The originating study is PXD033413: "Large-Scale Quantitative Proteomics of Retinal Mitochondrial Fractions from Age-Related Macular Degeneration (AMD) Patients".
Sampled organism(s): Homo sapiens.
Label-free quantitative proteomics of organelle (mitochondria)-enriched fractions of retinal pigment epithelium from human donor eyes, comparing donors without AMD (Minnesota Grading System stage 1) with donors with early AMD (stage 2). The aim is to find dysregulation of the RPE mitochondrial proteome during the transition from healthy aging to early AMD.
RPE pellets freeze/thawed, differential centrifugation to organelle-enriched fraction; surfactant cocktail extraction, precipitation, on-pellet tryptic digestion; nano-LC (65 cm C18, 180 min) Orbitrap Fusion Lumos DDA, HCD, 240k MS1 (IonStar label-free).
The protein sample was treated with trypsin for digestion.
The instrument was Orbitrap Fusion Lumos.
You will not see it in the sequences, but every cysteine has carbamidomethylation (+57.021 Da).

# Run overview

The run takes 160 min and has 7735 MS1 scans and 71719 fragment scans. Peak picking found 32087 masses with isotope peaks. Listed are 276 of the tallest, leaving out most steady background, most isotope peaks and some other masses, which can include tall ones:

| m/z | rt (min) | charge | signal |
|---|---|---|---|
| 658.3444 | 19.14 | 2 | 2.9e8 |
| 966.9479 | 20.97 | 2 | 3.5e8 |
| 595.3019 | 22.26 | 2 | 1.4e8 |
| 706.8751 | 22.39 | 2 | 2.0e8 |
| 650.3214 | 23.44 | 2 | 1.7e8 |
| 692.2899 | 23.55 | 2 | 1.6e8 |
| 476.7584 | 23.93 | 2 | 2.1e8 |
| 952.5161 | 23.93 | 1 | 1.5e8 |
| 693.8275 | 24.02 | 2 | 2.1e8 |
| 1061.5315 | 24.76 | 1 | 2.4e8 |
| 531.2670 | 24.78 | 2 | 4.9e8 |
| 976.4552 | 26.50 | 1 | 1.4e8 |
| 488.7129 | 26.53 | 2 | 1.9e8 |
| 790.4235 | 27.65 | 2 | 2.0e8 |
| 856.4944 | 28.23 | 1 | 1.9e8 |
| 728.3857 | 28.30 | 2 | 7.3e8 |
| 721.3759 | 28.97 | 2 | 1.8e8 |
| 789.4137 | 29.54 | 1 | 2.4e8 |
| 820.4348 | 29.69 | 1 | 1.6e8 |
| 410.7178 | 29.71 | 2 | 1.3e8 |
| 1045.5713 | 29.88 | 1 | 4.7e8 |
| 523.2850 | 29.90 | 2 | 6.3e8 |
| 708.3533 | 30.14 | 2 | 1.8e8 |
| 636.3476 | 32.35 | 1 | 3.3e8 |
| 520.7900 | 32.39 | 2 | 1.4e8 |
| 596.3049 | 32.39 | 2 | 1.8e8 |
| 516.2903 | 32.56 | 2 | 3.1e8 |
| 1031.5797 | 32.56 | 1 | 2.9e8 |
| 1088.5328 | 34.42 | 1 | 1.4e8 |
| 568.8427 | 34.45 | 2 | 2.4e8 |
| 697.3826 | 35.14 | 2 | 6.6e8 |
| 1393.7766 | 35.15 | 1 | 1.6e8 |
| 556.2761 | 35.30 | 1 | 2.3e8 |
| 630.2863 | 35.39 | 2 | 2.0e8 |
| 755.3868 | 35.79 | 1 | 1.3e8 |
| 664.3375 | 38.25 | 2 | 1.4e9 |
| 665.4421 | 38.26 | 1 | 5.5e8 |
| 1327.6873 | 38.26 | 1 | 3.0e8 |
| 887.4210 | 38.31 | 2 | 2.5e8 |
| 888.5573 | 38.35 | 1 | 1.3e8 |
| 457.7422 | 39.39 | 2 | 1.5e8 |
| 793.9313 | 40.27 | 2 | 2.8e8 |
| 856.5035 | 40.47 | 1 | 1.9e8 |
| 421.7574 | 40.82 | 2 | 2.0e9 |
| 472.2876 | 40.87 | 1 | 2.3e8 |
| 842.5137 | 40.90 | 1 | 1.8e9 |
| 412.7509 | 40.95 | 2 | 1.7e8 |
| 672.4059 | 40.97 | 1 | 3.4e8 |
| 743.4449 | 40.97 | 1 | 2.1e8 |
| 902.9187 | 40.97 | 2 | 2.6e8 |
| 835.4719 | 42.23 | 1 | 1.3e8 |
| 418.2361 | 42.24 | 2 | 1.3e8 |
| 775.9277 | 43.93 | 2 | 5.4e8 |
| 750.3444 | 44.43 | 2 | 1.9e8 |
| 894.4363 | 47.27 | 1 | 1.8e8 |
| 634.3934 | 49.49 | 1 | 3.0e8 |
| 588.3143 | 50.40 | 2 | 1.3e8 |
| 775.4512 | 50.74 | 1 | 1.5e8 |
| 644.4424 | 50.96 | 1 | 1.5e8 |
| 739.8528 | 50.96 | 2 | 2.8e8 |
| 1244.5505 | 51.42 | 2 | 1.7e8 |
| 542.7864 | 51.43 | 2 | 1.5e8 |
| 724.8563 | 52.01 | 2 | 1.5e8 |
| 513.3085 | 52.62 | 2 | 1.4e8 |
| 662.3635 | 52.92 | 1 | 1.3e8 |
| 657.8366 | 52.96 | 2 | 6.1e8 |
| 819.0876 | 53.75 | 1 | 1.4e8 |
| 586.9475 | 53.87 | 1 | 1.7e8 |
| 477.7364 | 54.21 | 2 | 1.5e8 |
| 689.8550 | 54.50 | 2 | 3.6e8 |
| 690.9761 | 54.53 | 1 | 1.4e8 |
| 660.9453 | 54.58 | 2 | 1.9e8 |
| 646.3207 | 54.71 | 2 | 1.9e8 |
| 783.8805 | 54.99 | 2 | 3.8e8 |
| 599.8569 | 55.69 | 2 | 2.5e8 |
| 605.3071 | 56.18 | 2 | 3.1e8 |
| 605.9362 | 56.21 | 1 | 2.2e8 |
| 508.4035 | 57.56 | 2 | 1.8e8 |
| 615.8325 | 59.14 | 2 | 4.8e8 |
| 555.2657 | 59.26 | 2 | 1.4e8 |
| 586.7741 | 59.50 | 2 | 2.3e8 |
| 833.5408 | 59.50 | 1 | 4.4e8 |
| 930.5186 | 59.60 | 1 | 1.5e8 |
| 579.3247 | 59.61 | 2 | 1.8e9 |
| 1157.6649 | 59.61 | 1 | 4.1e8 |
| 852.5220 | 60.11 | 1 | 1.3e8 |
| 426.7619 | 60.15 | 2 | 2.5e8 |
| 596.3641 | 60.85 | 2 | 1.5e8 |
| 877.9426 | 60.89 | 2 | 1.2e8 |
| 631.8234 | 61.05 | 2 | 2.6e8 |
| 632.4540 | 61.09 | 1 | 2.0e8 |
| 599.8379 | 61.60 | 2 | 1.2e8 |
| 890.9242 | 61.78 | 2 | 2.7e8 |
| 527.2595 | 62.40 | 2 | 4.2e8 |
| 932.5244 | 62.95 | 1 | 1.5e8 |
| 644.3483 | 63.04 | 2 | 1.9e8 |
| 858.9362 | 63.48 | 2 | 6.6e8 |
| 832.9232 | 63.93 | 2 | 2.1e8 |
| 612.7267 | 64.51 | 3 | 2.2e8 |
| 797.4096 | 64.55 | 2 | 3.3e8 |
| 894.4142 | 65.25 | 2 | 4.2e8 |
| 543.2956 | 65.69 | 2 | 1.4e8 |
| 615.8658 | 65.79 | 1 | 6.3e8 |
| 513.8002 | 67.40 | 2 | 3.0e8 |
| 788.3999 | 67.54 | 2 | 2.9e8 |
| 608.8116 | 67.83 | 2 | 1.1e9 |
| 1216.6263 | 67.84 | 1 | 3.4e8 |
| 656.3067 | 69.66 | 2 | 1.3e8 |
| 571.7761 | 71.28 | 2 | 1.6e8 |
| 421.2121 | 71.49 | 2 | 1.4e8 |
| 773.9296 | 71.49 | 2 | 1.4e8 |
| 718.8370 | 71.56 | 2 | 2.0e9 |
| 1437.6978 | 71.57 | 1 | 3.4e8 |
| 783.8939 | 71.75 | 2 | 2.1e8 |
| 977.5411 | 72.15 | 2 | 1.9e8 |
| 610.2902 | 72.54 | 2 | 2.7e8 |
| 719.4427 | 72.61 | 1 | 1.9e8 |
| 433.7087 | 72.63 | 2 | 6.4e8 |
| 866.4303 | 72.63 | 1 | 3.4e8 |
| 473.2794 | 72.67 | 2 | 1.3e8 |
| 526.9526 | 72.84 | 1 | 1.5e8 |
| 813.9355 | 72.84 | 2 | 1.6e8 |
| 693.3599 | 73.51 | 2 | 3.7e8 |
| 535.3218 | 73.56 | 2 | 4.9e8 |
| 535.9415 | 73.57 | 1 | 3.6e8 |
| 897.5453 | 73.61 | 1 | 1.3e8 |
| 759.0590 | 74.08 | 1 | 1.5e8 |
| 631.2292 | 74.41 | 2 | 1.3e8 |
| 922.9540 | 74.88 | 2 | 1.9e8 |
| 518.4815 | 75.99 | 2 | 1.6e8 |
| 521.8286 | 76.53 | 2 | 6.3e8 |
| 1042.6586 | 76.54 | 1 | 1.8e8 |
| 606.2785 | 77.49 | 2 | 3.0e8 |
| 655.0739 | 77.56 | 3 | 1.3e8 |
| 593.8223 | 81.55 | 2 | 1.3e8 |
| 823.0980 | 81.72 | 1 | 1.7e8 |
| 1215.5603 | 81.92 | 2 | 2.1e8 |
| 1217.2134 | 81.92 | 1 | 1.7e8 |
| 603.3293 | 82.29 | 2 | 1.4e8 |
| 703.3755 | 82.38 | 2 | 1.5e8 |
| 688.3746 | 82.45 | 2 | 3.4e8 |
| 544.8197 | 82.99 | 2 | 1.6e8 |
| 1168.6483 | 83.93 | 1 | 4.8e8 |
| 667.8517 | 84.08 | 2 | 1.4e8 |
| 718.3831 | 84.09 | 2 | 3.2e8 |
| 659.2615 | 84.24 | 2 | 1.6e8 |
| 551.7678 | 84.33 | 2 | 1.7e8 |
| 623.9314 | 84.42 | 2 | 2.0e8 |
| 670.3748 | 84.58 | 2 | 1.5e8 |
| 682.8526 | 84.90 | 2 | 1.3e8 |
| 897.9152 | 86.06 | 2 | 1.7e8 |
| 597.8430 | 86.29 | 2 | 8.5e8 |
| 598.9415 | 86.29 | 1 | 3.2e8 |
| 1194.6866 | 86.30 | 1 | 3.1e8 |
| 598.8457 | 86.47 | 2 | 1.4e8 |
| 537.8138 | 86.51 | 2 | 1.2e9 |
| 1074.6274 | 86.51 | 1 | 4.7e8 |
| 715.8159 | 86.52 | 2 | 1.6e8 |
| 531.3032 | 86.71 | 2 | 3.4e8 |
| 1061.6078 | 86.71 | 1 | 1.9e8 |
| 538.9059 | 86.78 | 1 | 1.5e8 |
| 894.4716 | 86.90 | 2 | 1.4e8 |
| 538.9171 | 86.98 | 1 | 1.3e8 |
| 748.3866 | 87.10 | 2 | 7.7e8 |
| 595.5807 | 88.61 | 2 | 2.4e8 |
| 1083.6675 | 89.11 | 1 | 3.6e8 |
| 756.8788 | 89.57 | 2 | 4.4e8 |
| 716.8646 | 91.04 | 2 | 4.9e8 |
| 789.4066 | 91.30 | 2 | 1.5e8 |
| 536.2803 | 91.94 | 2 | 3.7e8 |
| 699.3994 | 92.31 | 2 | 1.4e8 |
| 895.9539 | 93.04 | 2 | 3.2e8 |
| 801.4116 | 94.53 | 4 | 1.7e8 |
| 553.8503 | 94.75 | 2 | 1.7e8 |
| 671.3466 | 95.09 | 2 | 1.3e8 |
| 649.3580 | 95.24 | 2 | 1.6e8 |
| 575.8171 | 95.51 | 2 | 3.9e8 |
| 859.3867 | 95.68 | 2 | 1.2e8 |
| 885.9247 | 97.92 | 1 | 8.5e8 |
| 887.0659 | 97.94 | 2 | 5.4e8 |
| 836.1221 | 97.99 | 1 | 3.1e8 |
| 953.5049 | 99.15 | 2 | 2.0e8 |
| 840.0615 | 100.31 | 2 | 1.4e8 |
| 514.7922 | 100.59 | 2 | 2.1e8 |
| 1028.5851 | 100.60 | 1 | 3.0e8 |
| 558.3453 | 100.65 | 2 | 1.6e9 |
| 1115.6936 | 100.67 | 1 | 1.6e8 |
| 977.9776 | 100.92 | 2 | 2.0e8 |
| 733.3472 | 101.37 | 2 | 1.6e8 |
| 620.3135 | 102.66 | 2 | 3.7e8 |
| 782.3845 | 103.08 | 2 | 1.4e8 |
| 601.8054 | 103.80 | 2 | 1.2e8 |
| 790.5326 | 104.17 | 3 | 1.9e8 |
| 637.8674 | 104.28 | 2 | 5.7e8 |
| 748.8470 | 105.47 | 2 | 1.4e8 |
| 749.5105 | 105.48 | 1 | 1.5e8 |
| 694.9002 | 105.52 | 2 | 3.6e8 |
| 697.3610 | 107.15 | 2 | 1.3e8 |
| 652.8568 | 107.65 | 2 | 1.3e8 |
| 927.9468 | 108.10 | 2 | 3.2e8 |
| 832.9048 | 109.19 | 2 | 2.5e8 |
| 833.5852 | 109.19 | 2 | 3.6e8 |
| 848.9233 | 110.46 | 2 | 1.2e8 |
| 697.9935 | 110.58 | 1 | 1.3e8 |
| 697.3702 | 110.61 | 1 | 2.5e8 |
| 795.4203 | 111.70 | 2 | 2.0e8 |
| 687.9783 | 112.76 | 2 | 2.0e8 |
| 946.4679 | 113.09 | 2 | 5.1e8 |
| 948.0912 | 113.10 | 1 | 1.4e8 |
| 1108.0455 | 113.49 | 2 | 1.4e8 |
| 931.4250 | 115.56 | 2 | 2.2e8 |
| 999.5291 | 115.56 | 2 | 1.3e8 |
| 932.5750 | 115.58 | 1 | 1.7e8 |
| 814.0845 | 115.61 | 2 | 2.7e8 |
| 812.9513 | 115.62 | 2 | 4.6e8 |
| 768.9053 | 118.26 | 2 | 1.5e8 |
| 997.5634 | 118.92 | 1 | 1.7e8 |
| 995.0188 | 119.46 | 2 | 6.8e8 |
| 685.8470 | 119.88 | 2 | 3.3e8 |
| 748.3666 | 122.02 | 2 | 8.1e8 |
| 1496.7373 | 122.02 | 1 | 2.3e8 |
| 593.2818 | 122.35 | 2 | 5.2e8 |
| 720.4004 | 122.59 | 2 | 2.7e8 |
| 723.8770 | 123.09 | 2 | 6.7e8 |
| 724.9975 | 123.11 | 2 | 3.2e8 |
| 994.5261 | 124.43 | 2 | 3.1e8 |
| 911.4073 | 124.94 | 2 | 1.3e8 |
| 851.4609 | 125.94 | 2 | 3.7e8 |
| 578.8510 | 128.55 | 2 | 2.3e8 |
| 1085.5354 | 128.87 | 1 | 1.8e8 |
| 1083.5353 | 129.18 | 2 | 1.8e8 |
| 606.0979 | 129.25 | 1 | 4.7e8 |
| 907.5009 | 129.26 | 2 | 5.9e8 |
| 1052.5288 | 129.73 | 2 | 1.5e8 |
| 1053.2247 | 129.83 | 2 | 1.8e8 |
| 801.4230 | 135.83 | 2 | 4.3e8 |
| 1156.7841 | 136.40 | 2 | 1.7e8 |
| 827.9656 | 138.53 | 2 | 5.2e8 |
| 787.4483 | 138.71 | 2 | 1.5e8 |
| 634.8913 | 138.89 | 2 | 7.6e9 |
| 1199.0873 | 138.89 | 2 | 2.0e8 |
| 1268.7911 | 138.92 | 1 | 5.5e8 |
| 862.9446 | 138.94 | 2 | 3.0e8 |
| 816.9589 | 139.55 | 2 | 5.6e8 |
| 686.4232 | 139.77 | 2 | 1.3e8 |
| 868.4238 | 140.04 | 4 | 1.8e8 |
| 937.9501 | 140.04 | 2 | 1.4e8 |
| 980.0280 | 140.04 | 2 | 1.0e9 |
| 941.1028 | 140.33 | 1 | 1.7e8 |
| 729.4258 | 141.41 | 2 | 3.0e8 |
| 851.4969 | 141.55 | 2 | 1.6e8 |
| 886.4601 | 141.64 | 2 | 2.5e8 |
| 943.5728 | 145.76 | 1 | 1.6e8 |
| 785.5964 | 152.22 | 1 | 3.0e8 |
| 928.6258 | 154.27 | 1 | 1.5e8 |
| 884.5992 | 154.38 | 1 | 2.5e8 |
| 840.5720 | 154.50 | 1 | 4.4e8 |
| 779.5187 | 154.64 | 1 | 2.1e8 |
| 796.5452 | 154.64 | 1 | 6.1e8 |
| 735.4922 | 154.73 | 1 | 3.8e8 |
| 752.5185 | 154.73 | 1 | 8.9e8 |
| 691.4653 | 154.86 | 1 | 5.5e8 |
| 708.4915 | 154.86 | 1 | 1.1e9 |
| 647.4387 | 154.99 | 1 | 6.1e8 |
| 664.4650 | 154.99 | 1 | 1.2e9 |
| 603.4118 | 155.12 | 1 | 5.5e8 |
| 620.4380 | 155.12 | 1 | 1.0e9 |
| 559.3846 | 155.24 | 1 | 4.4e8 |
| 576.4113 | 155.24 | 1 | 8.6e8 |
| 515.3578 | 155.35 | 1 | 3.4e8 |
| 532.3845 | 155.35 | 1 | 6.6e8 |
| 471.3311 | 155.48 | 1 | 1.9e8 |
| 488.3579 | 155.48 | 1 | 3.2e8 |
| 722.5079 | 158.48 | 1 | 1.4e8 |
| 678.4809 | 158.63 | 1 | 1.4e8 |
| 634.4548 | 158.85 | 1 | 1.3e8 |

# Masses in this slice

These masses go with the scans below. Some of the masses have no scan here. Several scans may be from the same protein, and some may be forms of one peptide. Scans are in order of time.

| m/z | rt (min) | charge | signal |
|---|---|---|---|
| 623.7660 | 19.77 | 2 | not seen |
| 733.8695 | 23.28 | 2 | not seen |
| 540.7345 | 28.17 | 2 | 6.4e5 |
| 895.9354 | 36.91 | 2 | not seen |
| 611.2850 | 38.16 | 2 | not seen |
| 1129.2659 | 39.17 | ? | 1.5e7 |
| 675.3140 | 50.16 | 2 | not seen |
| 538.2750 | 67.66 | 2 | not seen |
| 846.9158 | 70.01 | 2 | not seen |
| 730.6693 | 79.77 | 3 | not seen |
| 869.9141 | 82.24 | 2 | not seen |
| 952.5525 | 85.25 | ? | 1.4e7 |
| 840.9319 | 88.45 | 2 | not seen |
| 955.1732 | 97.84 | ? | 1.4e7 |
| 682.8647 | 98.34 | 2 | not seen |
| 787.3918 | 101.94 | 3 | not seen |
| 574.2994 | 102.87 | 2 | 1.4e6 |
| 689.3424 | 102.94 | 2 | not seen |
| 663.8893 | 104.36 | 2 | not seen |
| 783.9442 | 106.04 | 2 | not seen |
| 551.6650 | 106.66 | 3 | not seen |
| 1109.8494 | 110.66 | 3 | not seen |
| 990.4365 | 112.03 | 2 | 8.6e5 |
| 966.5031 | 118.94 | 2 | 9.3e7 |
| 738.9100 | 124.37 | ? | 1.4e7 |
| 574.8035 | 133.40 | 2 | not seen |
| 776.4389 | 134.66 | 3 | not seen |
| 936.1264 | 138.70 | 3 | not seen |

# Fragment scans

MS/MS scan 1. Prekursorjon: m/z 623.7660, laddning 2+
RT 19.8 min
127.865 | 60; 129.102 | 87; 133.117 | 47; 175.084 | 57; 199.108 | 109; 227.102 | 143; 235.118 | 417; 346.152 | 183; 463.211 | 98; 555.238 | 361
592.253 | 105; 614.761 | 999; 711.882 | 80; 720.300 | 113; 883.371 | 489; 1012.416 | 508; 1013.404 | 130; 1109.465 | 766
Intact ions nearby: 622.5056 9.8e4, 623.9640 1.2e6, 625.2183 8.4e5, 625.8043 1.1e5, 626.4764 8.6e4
Best candidate: HPEYQEQCR [99%]
From: Cytochrome P450 4F11 (CYP4F11, Q9HBI6)
Peak identities: y3 at 463.211, y4 at 592.253, y5 at 720.300, y6 at 883.371, y7 at 1012.416, y8 at 1109.465, y8 2+ at 555.238, b2 at 235.118, b3-H2O at 346.152, parent-H2O 2+ at 614.761, int(PE-CO) at 199.108, int(PE) at 227.102

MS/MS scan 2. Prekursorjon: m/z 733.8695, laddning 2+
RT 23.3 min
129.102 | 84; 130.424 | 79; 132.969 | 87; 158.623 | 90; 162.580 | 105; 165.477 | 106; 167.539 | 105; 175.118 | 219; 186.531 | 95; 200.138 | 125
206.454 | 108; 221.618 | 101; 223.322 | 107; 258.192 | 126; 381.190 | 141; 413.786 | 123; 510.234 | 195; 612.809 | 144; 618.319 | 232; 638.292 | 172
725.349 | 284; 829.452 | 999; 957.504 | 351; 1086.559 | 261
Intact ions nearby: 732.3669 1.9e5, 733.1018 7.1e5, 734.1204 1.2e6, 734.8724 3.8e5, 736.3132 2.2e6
Best candidate: VGSHEQPSGATLQR [90%]
From: Protein MTSS 2 (MTSS2, Q765P7)
Peak identities: y1 at 175.118, y8 at 829.452, y9 at 957.504, y10 at 1086.559, b4 at 381.190, b5 at 510.234, b6 at 638.292, a2 at 129.102

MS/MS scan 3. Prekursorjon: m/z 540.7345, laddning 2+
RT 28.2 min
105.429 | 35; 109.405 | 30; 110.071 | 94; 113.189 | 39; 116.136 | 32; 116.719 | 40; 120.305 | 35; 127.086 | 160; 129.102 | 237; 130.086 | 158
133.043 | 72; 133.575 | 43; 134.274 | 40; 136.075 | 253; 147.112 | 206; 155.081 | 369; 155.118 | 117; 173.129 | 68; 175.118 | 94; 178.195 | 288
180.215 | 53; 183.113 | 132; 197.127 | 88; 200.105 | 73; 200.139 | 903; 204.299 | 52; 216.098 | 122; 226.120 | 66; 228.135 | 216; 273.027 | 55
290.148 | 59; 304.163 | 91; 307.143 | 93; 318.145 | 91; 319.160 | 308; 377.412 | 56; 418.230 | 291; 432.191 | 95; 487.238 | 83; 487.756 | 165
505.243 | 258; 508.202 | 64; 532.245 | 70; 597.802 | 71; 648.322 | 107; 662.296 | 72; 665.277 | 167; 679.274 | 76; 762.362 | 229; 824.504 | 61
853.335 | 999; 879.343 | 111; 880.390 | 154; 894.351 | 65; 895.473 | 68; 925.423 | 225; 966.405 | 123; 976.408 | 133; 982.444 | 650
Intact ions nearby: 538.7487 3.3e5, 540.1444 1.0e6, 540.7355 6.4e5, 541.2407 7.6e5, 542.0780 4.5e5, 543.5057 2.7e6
Best candidate: NIGMCPTCK [99%]
From: TRAF-type zinc finger domain-containing protein 1 (TRAFD1, O14545)
Peak identities: y1 at 147.112, y2 at 307.143, y4 at 505.243, y5 at 665.277, y7 at 853.335, b2 at 228.135, y1-H2O at 129.102, y1-NH3 at 130.086, a2 at 200.139, imm(C(cam)) at 133.043

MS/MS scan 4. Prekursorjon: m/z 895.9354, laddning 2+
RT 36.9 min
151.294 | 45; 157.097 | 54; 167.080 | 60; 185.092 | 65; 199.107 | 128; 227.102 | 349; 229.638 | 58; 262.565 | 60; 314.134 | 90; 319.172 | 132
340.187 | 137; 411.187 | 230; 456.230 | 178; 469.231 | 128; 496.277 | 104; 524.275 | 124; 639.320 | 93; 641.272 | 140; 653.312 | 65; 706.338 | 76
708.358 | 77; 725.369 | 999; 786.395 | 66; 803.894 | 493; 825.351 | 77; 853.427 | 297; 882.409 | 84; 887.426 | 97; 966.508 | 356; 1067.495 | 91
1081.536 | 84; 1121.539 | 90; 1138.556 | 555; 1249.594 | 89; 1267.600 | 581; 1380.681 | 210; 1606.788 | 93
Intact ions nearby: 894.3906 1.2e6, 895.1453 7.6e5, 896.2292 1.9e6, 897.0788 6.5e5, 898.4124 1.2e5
Best candidate: PSPEIEGDLQPATHGSR [99%]
From: NADH dehydrogenase [ubiquinone] 1 alpha subcomplex subunit 8 (NDUFA8, P51970)
Peak identities: y3 at 319.172, y4 at 456.230, y7 at 725.369, y8 at 853.427, y9 at 966.508, y10 at 1081.536, y11 at 1138.556, y12 at 1267.600, y13 at 1380.681, y15 at 1606.788, y15 2+ at 803.894, b2 at 185.092, b4 at 411.187, b5 at 524.275, b6 at 653.312, y11-NH3 at 1121.539, y12-H2O at 1249.594, b2-H2O at 167.080, a2 at 157.097, a5 at 496.277, parent-NH3 2+ at 887.426, int(PE-CO) at 199.107, int(PE) at 227.102, int(SPE) at 314.134, int(PEI) at 340.187, int(PEIE) at 469.231, int(PEIEGD) at 641.272

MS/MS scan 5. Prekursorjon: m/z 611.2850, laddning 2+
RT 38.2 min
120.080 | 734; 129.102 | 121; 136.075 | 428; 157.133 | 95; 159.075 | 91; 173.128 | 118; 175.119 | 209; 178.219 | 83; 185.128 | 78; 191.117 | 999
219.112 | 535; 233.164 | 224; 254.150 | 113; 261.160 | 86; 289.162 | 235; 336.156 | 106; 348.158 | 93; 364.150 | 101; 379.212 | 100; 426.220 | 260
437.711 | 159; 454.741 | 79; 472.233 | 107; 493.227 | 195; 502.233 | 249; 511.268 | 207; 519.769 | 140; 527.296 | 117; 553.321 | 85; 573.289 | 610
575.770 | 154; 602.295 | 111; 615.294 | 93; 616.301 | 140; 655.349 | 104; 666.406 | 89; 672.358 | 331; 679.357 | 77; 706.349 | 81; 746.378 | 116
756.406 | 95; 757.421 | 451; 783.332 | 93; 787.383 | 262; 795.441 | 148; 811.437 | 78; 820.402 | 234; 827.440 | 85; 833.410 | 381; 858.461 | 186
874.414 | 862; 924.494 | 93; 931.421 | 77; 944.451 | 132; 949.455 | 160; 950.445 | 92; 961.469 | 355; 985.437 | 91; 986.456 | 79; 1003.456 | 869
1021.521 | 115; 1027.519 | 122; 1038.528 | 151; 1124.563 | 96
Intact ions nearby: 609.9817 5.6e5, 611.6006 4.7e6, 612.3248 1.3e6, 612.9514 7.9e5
Best candidate: AFESDVFHNR [99%]
From: TRAF-type zinc finger domain-containing protein 1 (TRAFD1, O14545)
Peak identities: y1 at 175.119, y2 at 289.162, y3 at 426.220, y4 at 573.289, y5 at 672.358, y6 at 787.383, y7 at 874.414, y7 2+ at 437.711, y8 at 1003.456, y8 2+ at 502.233, y9 2+ at 575.770, b2 at 219.112, b3 at 348.158, y8-H2O 2+ at 493.227, a2 at 191.117, int(FES) at 364.150, imm(F) at 120.080
Probably co-isolated: ALNEELHLQR [z=2] - b2 at 185.128, y4 at 553.321, y5 at 666.406, y6 at 795.441, y7 at 924.494, y8 at 1038.528

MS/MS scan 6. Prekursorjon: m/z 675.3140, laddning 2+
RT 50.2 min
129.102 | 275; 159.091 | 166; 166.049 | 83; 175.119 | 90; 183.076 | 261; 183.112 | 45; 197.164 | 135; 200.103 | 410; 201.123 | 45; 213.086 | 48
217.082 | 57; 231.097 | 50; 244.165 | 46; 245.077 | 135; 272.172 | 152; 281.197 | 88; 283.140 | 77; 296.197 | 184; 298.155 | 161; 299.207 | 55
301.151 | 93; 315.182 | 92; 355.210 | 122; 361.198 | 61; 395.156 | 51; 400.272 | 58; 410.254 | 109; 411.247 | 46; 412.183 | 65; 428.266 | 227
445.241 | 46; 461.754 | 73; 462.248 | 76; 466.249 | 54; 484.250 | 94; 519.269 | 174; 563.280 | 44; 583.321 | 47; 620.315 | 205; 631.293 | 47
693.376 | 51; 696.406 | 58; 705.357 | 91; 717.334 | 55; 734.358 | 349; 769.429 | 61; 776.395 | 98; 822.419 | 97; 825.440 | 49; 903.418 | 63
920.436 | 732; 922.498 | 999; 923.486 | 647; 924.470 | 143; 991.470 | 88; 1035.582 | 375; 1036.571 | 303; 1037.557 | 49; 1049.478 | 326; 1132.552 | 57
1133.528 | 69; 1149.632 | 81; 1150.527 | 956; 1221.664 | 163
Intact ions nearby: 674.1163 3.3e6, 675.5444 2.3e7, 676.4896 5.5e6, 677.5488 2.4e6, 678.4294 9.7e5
Best candidate: AQTEWNTGTWR [99%]
From: Secretory carrier-associated membrane protein 4 (SCAMP4, Q969E2)
Peak identities: y1 at 175.119, y2 at 361.198, y3 at 462.248, y4 at 519.269, y5 at 620.315, y6 at 734.358, y7 at 920.436, y8 at 1049.478, y9 at 1150.527, b2 at 200.103, b3 at 301.151, y6-NH3 at 717.334, y7-NH3 at 903.418, b2-NH3 at 183.076, b3-H2O at 283.140, b4-H2O at 412.183, int(TE-H2O) at 213.086, int(TE) at 231.097, imm(W) at 159.091
Probably co-isolated: KWLPELVEHAK [z=2] - b2 at 315.182, y3 at 355.210, b3 at 428.266, y4 at 484.250, y5 at 583.321, y6 at 696.406, y8 at 922.498, y9 at 1035.582, y10 at 1221.664

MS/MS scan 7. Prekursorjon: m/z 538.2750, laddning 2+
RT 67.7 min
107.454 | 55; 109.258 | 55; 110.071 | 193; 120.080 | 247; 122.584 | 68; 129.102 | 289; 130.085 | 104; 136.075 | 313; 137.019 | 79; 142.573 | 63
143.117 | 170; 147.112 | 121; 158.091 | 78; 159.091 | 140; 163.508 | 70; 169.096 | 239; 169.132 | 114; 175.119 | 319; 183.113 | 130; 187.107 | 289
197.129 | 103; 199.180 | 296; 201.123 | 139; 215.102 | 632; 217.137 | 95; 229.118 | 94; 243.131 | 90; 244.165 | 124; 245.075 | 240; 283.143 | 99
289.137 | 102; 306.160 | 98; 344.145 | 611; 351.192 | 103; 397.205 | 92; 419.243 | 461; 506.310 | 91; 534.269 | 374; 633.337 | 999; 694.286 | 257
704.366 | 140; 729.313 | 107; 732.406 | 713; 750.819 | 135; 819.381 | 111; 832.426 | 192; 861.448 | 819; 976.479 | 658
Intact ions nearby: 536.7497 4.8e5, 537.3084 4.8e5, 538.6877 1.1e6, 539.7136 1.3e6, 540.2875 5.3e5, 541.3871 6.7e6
Best candidate: VDEVVDIMR [99%]
From: Vesicle-associated membrane protein 2 (VAMP2, P63027) (or a close relative)
Peak identities: y1 at 175.119, y2 at 306.160, y3 at 419.243, y4 at 534.269, y5 at 633.337, y6 at 732.406, y7 at 861.448, y8 at 976.479, b2 at 215.102, b3 at 344.145, y1-NH3 at 158.091, a2 at 187.107, int(EV-CO) at 201.123, int(EV) at 229.118, int(DE) at 245.075

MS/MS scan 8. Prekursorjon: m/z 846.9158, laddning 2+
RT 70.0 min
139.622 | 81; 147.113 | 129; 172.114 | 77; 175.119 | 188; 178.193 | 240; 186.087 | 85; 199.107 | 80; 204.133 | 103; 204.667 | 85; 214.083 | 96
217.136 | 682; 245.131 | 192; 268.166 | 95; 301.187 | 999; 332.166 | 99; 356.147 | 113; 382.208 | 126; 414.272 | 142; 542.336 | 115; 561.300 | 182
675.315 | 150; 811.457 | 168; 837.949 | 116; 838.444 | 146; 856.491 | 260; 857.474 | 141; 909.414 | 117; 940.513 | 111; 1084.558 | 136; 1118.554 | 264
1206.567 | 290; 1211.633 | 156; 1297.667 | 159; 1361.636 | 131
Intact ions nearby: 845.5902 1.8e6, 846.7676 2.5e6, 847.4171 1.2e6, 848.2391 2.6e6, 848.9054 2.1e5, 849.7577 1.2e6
Best candidate: not identified

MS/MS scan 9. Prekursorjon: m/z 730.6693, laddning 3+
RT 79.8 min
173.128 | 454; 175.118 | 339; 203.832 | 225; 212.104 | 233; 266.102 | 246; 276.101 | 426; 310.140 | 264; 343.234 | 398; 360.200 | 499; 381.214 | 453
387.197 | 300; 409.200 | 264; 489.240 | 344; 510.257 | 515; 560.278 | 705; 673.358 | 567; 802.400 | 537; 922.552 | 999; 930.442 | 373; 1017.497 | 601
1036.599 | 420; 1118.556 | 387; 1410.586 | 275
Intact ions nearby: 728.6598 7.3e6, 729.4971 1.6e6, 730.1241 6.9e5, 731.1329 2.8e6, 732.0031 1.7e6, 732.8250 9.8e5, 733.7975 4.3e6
Best candidate: [Gln->pyro-Glu]-QPTVTSVCSETSQELAEGQR [99%]
From: PDZ and LIM domain protein 5 (PDLIM5, Q96HC4)
Peak identities: y1 at 175.118, y3 at 360.200, y4 at 489.240, y5 at 560.278, y6 at 673.358, y7 at 802.400, y9 at 1017.497, y10 at 1118.556, b3 at 310.140, b5 at 510.257

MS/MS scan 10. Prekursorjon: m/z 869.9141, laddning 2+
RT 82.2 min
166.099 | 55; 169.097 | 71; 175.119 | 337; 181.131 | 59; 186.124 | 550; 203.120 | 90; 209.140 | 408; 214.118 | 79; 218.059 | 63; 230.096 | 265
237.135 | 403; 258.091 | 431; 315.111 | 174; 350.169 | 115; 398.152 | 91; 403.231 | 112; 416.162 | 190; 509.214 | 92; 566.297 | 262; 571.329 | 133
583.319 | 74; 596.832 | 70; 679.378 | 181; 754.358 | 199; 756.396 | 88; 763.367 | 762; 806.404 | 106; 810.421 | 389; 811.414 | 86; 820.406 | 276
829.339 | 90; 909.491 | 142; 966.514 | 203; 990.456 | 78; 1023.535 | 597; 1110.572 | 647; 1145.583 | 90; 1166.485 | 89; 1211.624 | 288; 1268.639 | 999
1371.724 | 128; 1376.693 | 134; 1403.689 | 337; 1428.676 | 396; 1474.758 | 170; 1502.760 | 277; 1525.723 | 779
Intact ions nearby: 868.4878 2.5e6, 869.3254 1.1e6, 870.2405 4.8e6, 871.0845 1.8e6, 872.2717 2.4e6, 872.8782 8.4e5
Best candidate: NVPCGTSGGVMIYIDR [99%]
From: Erlin-1 (ERLIN1, O75477)
Peak identities: y1 at 175.119, y3 at 403.231, y4 at 566.297, y5 at 679.378, y6 at 810.421, y7 at 909.491, y8 at 966.514, y9 at 1023.535, y10 at 1110.572, y11 at 1211.624, y12 at 1268.639, y13 at 1428.676, y14 at 1525.723, y14 2+ at 763.367, b2 at 214.118, y14-H2O 2+ at 754.358, a2 at 186.124, int(CG) at 218.059, int(PC-CO) at 230.096, int(PC) at 258.091, int(PCG) at 315.111, int(PCGT) at 416.162

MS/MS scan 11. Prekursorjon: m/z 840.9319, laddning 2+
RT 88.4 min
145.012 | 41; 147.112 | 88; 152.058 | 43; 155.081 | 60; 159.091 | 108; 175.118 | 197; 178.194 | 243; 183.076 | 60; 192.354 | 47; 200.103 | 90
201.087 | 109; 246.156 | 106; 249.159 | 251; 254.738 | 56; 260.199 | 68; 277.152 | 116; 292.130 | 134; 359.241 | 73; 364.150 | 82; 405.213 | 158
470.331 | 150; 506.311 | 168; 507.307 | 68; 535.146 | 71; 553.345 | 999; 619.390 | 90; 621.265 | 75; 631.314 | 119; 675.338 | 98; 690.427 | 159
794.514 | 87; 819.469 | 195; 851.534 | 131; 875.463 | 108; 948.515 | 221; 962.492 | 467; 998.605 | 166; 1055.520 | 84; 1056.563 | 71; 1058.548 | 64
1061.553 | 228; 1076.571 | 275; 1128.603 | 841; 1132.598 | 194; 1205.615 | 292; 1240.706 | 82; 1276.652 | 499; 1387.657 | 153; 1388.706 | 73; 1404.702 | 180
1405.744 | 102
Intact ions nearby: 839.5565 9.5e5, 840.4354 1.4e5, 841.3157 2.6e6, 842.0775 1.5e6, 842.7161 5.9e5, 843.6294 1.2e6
Best candidate: LYQAEQEEALFIAR [99%]
From: UDP-GalNAc:beta-1,3-N-acetylgalactosaminyltransferase 2 (B3GALNT2, Q8NCR0)
Peak identities: y1 at 175.118, y2 at 246.156, y3 at 359.241, y4 at 506.311, y5 at 619.390, y6 at 690.427, y7 at 819.469, y8 at 948.515, y9 at 1076.571, y10 at 1205.615, y11 at 1276.652, y12 at 1404.702, b2 at 277.152, b3 at 405.213, y9-H2O at 1058.548, a2 at 249.159

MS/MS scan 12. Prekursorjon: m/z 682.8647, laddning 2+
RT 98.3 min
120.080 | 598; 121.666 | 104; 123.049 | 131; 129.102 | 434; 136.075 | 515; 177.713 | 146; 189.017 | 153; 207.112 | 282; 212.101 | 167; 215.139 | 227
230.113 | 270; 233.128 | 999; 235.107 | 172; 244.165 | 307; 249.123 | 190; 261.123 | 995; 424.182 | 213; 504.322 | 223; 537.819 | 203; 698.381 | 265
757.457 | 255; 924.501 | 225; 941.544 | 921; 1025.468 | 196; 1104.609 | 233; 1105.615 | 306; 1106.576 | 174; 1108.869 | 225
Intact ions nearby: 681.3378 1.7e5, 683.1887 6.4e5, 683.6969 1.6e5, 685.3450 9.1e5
Best candidate: PYYPSPGVLFPK [90%]
From: Heterochromatin protein 1-binding protein 3 (HP1BP3, Q5SSJ5)
Peak identities: y2 at 244.165, y4 at 504.322, y7 at 757.457, y9 at 941.544, y10 at 1104.609, b2 at 261.123, b3 at 424.182, y1-H2O at 129.102, a2 at 233.128, imm(F) at 120.080, imm(Y) at 136.075, y10 iso1 at 1105.615

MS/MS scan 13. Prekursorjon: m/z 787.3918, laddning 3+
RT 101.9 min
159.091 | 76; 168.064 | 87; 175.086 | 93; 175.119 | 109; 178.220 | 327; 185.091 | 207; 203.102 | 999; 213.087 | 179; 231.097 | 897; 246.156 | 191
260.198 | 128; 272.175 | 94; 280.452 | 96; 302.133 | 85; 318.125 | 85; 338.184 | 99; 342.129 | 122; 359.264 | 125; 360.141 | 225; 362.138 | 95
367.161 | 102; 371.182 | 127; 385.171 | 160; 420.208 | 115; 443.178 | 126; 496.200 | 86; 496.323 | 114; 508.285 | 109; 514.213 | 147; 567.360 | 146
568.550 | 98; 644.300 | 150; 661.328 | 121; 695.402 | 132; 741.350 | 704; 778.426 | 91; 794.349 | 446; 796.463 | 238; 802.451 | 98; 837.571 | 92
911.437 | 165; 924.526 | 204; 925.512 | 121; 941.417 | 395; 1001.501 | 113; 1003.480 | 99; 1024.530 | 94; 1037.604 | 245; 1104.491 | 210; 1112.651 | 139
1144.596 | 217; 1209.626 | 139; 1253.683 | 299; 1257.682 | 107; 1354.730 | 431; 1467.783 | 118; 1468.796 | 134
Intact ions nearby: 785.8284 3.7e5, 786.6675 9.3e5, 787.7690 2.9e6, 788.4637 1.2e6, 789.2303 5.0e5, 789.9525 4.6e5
Best candidate: TEETATEMLTSELQTQAHVIK [99%]
From: A-kinase anchor protein 12 (AKAP12, Q02952)
Peak identities: y2 at 260.198, y3 at 359.264, y4 at 496.323, y5 at 567.360, y7 at 796.463, y8 at 924.526, y9 at 1037.604, y11 at 1253.683, y12 at 1354.730, b2 at 231.097, b3 at 360.141, b2-H2O at 213.087, b3-H2O at 342.129, b4-H2O at 443.178, b5-H2O at 514.213, a2 at 203.102, int(ETA) at 302.133, int(TEM) at 362.138

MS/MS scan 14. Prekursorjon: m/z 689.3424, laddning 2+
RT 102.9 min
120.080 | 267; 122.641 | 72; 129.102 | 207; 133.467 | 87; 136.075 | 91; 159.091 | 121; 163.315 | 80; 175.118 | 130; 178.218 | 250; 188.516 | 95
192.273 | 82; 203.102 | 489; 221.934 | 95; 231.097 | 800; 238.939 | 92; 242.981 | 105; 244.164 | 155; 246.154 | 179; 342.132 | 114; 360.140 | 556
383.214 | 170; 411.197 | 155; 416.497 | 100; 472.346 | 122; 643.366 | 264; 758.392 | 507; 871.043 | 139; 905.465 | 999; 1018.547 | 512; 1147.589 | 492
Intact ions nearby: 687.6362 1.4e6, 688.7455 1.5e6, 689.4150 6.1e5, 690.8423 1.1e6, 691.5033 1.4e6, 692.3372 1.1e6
Best candidate: TEELFDFLHAR [99%]
From: Cytochrome b-c1 complex subunit 6, mitochondrial (UQCRH, P07919)
Peak identities: y1 at 175.118, y2 at 246.154, y3 at 383.214, y5 at 643.366, y6 at 758.392, y7 at 905.465, y8 at 1018.547, y9 at 1147.589, b2 at 231.097, b3 at 360.140, b3-H2O at 342.132, a2 at 203.102, imm(F) at 120.080

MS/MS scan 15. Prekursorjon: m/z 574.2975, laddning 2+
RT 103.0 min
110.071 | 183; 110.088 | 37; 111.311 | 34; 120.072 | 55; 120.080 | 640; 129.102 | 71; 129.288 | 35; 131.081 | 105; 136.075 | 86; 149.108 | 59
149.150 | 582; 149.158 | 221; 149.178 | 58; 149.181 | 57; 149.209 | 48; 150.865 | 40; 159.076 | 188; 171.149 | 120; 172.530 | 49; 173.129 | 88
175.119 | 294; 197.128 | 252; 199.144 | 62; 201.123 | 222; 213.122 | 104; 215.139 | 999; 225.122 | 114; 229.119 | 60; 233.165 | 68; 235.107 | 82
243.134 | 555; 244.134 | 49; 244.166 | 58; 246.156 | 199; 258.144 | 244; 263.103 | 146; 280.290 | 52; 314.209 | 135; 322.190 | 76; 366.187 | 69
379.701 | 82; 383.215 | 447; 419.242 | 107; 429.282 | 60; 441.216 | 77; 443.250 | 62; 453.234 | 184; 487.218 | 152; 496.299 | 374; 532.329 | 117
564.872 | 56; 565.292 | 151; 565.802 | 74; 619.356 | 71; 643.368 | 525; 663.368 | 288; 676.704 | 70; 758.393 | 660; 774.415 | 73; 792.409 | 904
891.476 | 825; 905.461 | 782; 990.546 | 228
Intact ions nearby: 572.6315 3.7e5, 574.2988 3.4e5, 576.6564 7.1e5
Compared with scan 14, this peptide measures about 230.09 Da lighter. The peaks in common include scan 14's y1, y2, y3, y5, y6 and y7.
Best candidate: ELFDFLHAR [99%]
From: Cytochrome b-c1 complex subunit 6, mitochondrial (UQCRH, P07919)
Peak identities: y1 at 175.119, y2 at 246.156, y3 at 383.215, y4 at 496.299, y5 at 643.368, y5 2+ at 322.190, y6 at 758.393, y6 2+ at 379.701, y7 at 905.461, y7 2+ at 453.234, b2 at 243.134, y3-NH3 at 366.187, b2-H2O at 225.122, b4-H2O at 487.218, a2 at 215.139, parent-H2O 2+ at 565.292, int(FD-CO) at 235.107, int(FD) at 263.103, imm(H) at 110.071, imm(F) at 120.080

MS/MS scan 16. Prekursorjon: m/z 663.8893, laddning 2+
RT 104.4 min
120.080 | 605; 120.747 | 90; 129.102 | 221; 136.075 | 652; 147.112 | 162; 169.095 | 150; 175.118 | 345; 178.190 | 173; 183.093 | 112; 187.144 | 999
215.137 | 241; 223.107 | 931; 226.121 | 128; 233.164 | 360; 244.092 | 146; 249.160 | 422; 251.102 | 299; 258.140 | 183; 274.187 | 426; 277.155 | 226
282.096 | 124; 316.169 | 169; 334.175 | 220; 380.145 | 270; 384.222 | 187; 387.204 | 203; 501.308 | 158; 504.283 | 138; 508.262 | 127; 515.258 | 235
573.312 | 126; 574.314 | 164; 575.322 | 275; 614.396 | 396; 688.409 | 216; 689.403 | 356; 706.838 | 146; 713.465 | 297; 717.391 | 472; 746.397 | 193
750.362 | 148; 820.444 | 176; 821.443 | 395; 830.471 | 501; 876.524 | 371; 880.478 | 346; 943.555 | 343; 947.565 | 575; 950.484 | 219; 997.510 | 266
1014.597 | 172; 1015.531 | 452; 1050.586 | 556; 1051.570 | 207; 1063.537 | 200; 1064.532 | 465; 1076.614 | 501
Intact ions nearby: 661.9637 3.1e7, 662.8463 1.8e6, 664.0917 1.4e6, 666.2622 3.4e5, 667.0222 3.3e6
Best candidate: LAQALLSAVADVR [90%]
From: GPI alpha-1,2-mannosyltransferase 3 (PIGB, Q92521)
Peak identities: y1 at 175.118, y2 at 274.187, y7 at 717.391, y8 at 830.471, y9 at 943.555, y10 at 1014.597, b4 at 384.222

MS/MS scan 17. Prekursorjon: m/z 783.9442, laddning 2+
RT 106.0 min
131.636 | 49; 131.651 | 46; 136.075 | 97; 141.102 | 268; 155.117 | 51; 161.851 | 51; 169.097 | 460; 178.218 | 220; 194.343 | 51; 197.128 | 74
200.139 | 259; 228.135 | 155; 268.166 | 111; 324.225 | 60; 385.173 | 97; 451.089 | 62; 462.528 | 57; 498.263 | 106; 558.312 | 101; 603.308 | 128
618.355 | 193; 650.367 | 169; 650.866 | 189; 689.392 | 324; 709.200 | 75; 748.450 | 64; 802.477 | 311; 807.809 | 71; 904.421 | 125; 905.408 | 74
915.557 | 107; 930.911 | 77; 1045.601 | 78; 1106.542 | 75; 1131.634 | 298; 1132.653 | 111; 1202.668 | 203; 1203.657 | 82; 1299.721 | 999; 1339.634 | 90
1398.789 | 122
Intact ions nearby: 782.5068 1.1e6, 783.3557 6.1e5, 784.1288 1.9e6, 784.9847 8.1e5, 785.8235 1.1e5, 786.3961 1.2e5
Best candidate: APVPASELLASGVLSR [99%]
From: Plectin (PLEC, Q15149)
Peak identities: y6 at 618.355, y7 at 689.392, y8 at 802.477, y9 at 915.557, y11 at 1131.634, y12 at 1202.668, y13 at 1299.721, y13 2+ at 650.367, y14 at 1398.789, b2 at 169.097, b3 at 268.166, a2 at 141.102, int(PV) at 197.128, int(PASE) at 385.173, y13 2+ iso1 at 650.866

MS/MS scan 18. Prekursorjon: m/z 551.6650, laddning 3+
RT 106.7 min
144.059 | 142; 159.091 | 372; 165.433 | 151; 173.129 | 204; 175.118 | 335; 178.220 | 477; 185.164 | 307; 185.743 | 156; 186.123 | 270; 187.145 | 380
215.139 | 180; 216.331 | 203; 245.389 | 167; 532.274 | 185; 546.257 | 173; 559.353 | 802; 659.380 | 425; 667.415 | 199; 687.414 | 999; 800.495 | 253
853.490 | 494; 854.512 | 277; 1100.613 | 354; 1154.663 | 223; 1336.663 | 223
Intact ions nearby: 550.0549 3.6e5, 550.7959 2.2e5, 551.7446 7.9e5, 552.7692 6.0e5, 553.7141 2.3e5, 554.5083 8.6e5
Best candidate: VTGKIPAWLQGTLLR [90%]
From: Beta,beta-carotene 15,15'-dioxygenase (BCO1, Q9HAY6)
Peak identities: y1 at 175.118, y5 at 559.353, y6 at 687.414, y7 at 800.495, y10 at 1154.663, b7 at 667.415, b8 at 853.490, a2 at 173.129, int(GK) at 186.123, int(TL-CO) at 187.145, int(TL) at 215.139, imm(W) at 159.091

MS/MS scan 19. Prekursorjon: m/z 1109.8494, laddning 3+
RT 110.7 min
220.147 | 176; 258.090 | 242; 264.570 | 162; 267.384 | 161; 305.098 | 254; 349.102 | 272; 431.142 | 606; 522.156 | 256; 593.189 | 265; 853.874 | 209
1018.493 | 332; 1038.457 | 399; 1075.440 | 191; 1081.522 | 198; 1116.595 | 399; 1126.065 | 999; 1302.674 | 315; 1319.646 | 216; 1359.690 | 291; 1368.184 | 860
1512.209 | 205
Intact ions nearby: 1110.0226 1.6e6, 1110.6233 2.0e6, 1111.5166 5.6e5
Best candidate: [Acetyl]-MMCGAPSATQPATAETQHIADQVRSQLEEK [60%] or none of these [40%]
From: Cystatin-B (CSTB, P04080), if the peptide is right
Peak identities: y9 at 1116.595, y11 at 1302.674, y20 2+ at 1126.065, y24 2+ at 1319.646, y25 2+ at 1368.184, y28 2+ at 1512.209, b2 at 305.098, b4 at 522.156, b5 at 593.189, y25-NH3 2+ at 1359.690

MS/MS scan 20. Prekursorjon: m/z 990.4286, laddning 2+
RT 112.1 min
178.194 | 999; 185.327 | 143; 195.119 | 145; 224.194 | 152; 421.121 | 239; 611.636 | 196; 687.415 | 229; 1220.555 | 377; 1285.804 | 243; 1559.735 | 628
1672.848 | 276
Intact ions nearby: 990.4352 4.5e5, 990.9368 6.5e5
Best candidate: MECPEIDCEEGWALLK [60%] or none of these [40%]
From: Antiviral innate immune response effector IFIT1 (IFIT1, P09914), if the peptide is right
Peak identities: y6 at 687.415, y10 at 1220.555, y13 at 1559.735, b3 at 421.121

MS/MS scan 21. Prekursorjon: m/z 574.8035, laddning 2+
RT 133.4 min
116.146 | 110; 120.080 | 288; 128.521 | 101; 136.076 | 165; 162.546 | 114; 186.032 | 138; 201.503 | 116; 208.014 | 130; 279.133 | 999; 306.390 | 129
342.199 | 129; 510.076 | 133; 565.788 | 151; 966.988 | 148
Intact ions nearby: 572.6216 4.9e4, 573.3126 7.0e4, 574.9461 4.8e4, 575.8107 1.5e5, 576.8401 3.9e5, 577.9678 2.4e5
Best candidate: IEVVNMLAPY [60%] or none of these [40%]
From: Erlin-1 (ERLIN1, O75477), if the peptide is right
Peak identities: y2 at 279.133, b3 at 342.199, imm(Y) at 136.076

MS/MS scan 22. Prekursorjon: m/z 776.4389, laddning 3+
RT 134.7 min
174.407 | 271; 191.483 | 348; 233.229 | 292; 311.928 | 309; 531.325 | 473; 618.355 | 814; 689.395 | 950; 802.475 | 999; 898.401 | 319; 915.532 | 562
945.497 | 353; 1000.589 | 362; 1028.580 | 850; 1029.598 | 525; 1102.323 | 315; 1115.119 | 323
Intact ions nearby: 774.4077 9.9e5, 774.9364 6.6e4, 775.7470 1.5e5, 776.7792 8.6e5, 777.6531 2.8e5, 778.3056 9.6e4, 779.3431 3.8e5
Against scan 17, this peptide measures about 760.42 Da heavier. Recurring here: scan 17's y6, y7 and y8. Moved by the same mass: that scan's b3 to 1028.580 (b10 here).
Best candidate: LSFSGLRAPVPASELLASGVLSR [60%] or none of these [40%]
From: Plectin (PLEC, Q15149), if the peptide is right
Peak identities: y5 at 531.325, y6 at 618.355, y7 at 689.395, y8 at 802.475, b10 at 1028.580, a10 at 1000.589

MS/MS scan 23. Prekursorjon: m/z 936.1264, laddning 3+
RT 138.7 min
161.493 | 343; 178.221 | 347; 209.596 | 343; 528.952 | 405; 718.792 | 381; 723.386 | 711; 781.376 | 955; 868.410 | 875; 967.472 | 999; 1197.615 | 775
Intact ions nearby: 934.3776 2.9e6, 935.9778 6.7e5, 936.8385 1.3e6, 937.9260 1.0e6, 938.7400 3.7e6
Best candidate: KGNFYIFDVLDQDGNIVSPSEIQAH [60%] or none of these [40%]
From: Carnitine O-palmitoyltransferase 2, mitochondrial (CPT2, P23786), if the peptide is right
Peak identities: y7 at 781.376, y8 at 868.410, y9 at 967.472, b6 at 723.386, b10 at 1197.615

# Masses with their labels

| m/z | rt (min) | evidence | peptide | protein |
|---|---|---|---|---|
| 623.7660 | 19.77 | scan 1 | HPEYQEQCR | CYP4F11 |
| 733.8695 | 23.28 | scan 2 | VGSHEQPSGATLQR | MTSS2 |
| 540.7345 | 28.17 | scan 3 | NIGMCPTCK | TRAFD1 |
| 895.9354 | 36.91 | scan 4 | PSPEIEGDLQPATHGSR | NDUFA8 |
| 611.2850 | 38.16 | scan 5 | AFESDVFHNR | TRAFD1 |
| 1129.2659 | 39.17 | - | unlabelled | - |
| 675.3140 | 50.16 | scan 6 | AQTEWNTGTWR | SCAMP4 |
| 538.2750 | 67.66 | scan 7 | VDEVVDIMR | VAMP2 (or a close relative) |
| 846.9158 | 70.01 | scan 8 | unlabelled | - |
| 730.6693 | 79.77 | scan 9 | [Gln->pyro-Glu]-QPTVTSVCSETSQELAEGQR | PDLIM5 |
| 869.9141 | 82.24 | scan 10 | NVPCGTSGGVMIYIDR | ERLIN1 |
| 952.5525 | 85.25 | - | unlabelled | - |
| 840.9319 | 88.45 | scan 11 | LYQAEQEEALFIAR | B3GALNT2 |
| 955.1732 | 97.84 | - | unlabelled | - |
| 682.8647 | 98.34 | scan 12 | PYYPSPGVLFPK | HP1BP3 |
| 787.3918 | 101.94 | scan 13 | TEETATEMLTSELQTQAHVIK | AKAP12 |
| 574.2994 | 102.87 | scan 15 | ELFDFLHAR | UQCRH |
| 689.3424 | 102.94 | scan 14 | TEELFDFLHAR | UQCRH |
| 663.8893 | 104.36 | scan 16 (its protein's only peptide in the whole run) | LAQALLSAVADVR | PIGB (rests on one peptide) |
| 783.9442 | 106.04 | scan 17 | APVPASELLASGVLSR | PLEC |
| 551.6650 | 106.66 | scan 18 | VTGKIPAWLQGTLLR | BCO1 |
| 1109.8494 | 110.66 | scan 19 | [Acetyl]-MMCGAPSATQPATAETQHIADQVRSQLEEK (uncertain) | CSTB, if the peptide is right |
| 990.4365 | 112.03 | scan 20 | MECPEIDCEEGWALLK (uncertain) | IFIT1, if the peptide is right |
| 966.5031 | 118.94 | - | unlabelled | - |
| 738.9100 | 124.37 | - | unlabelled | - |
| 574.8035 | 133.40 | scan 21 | IEVVNMLAPY (uncertain) | ERLIN1, if the peptide is right |
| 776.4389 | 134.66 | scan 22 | LSFSGLRAPVPASELLASGVLSR (uncertain) | PLEC, if the peptide is right |
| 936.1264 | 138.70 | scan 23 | KGNFYIFDVLDQDGNIVSPSEIQAH (uncertain) | CPT2, if the peptide is right |

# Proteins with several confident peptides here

- Scans 3 and 5: 2 peptides of TRAF-type zinc finger domain-containing protein 1 (TRAFD1, O14545). These scans cover residues 35-43 and 188-197 of its 582 residues.
- Scans 14 and 15: 2 peptides of Cytochrome b-c1 complex subunit 6, mitochondrial (UQCRH, P07919). These scans cover residues 68-78 of its 91 residues.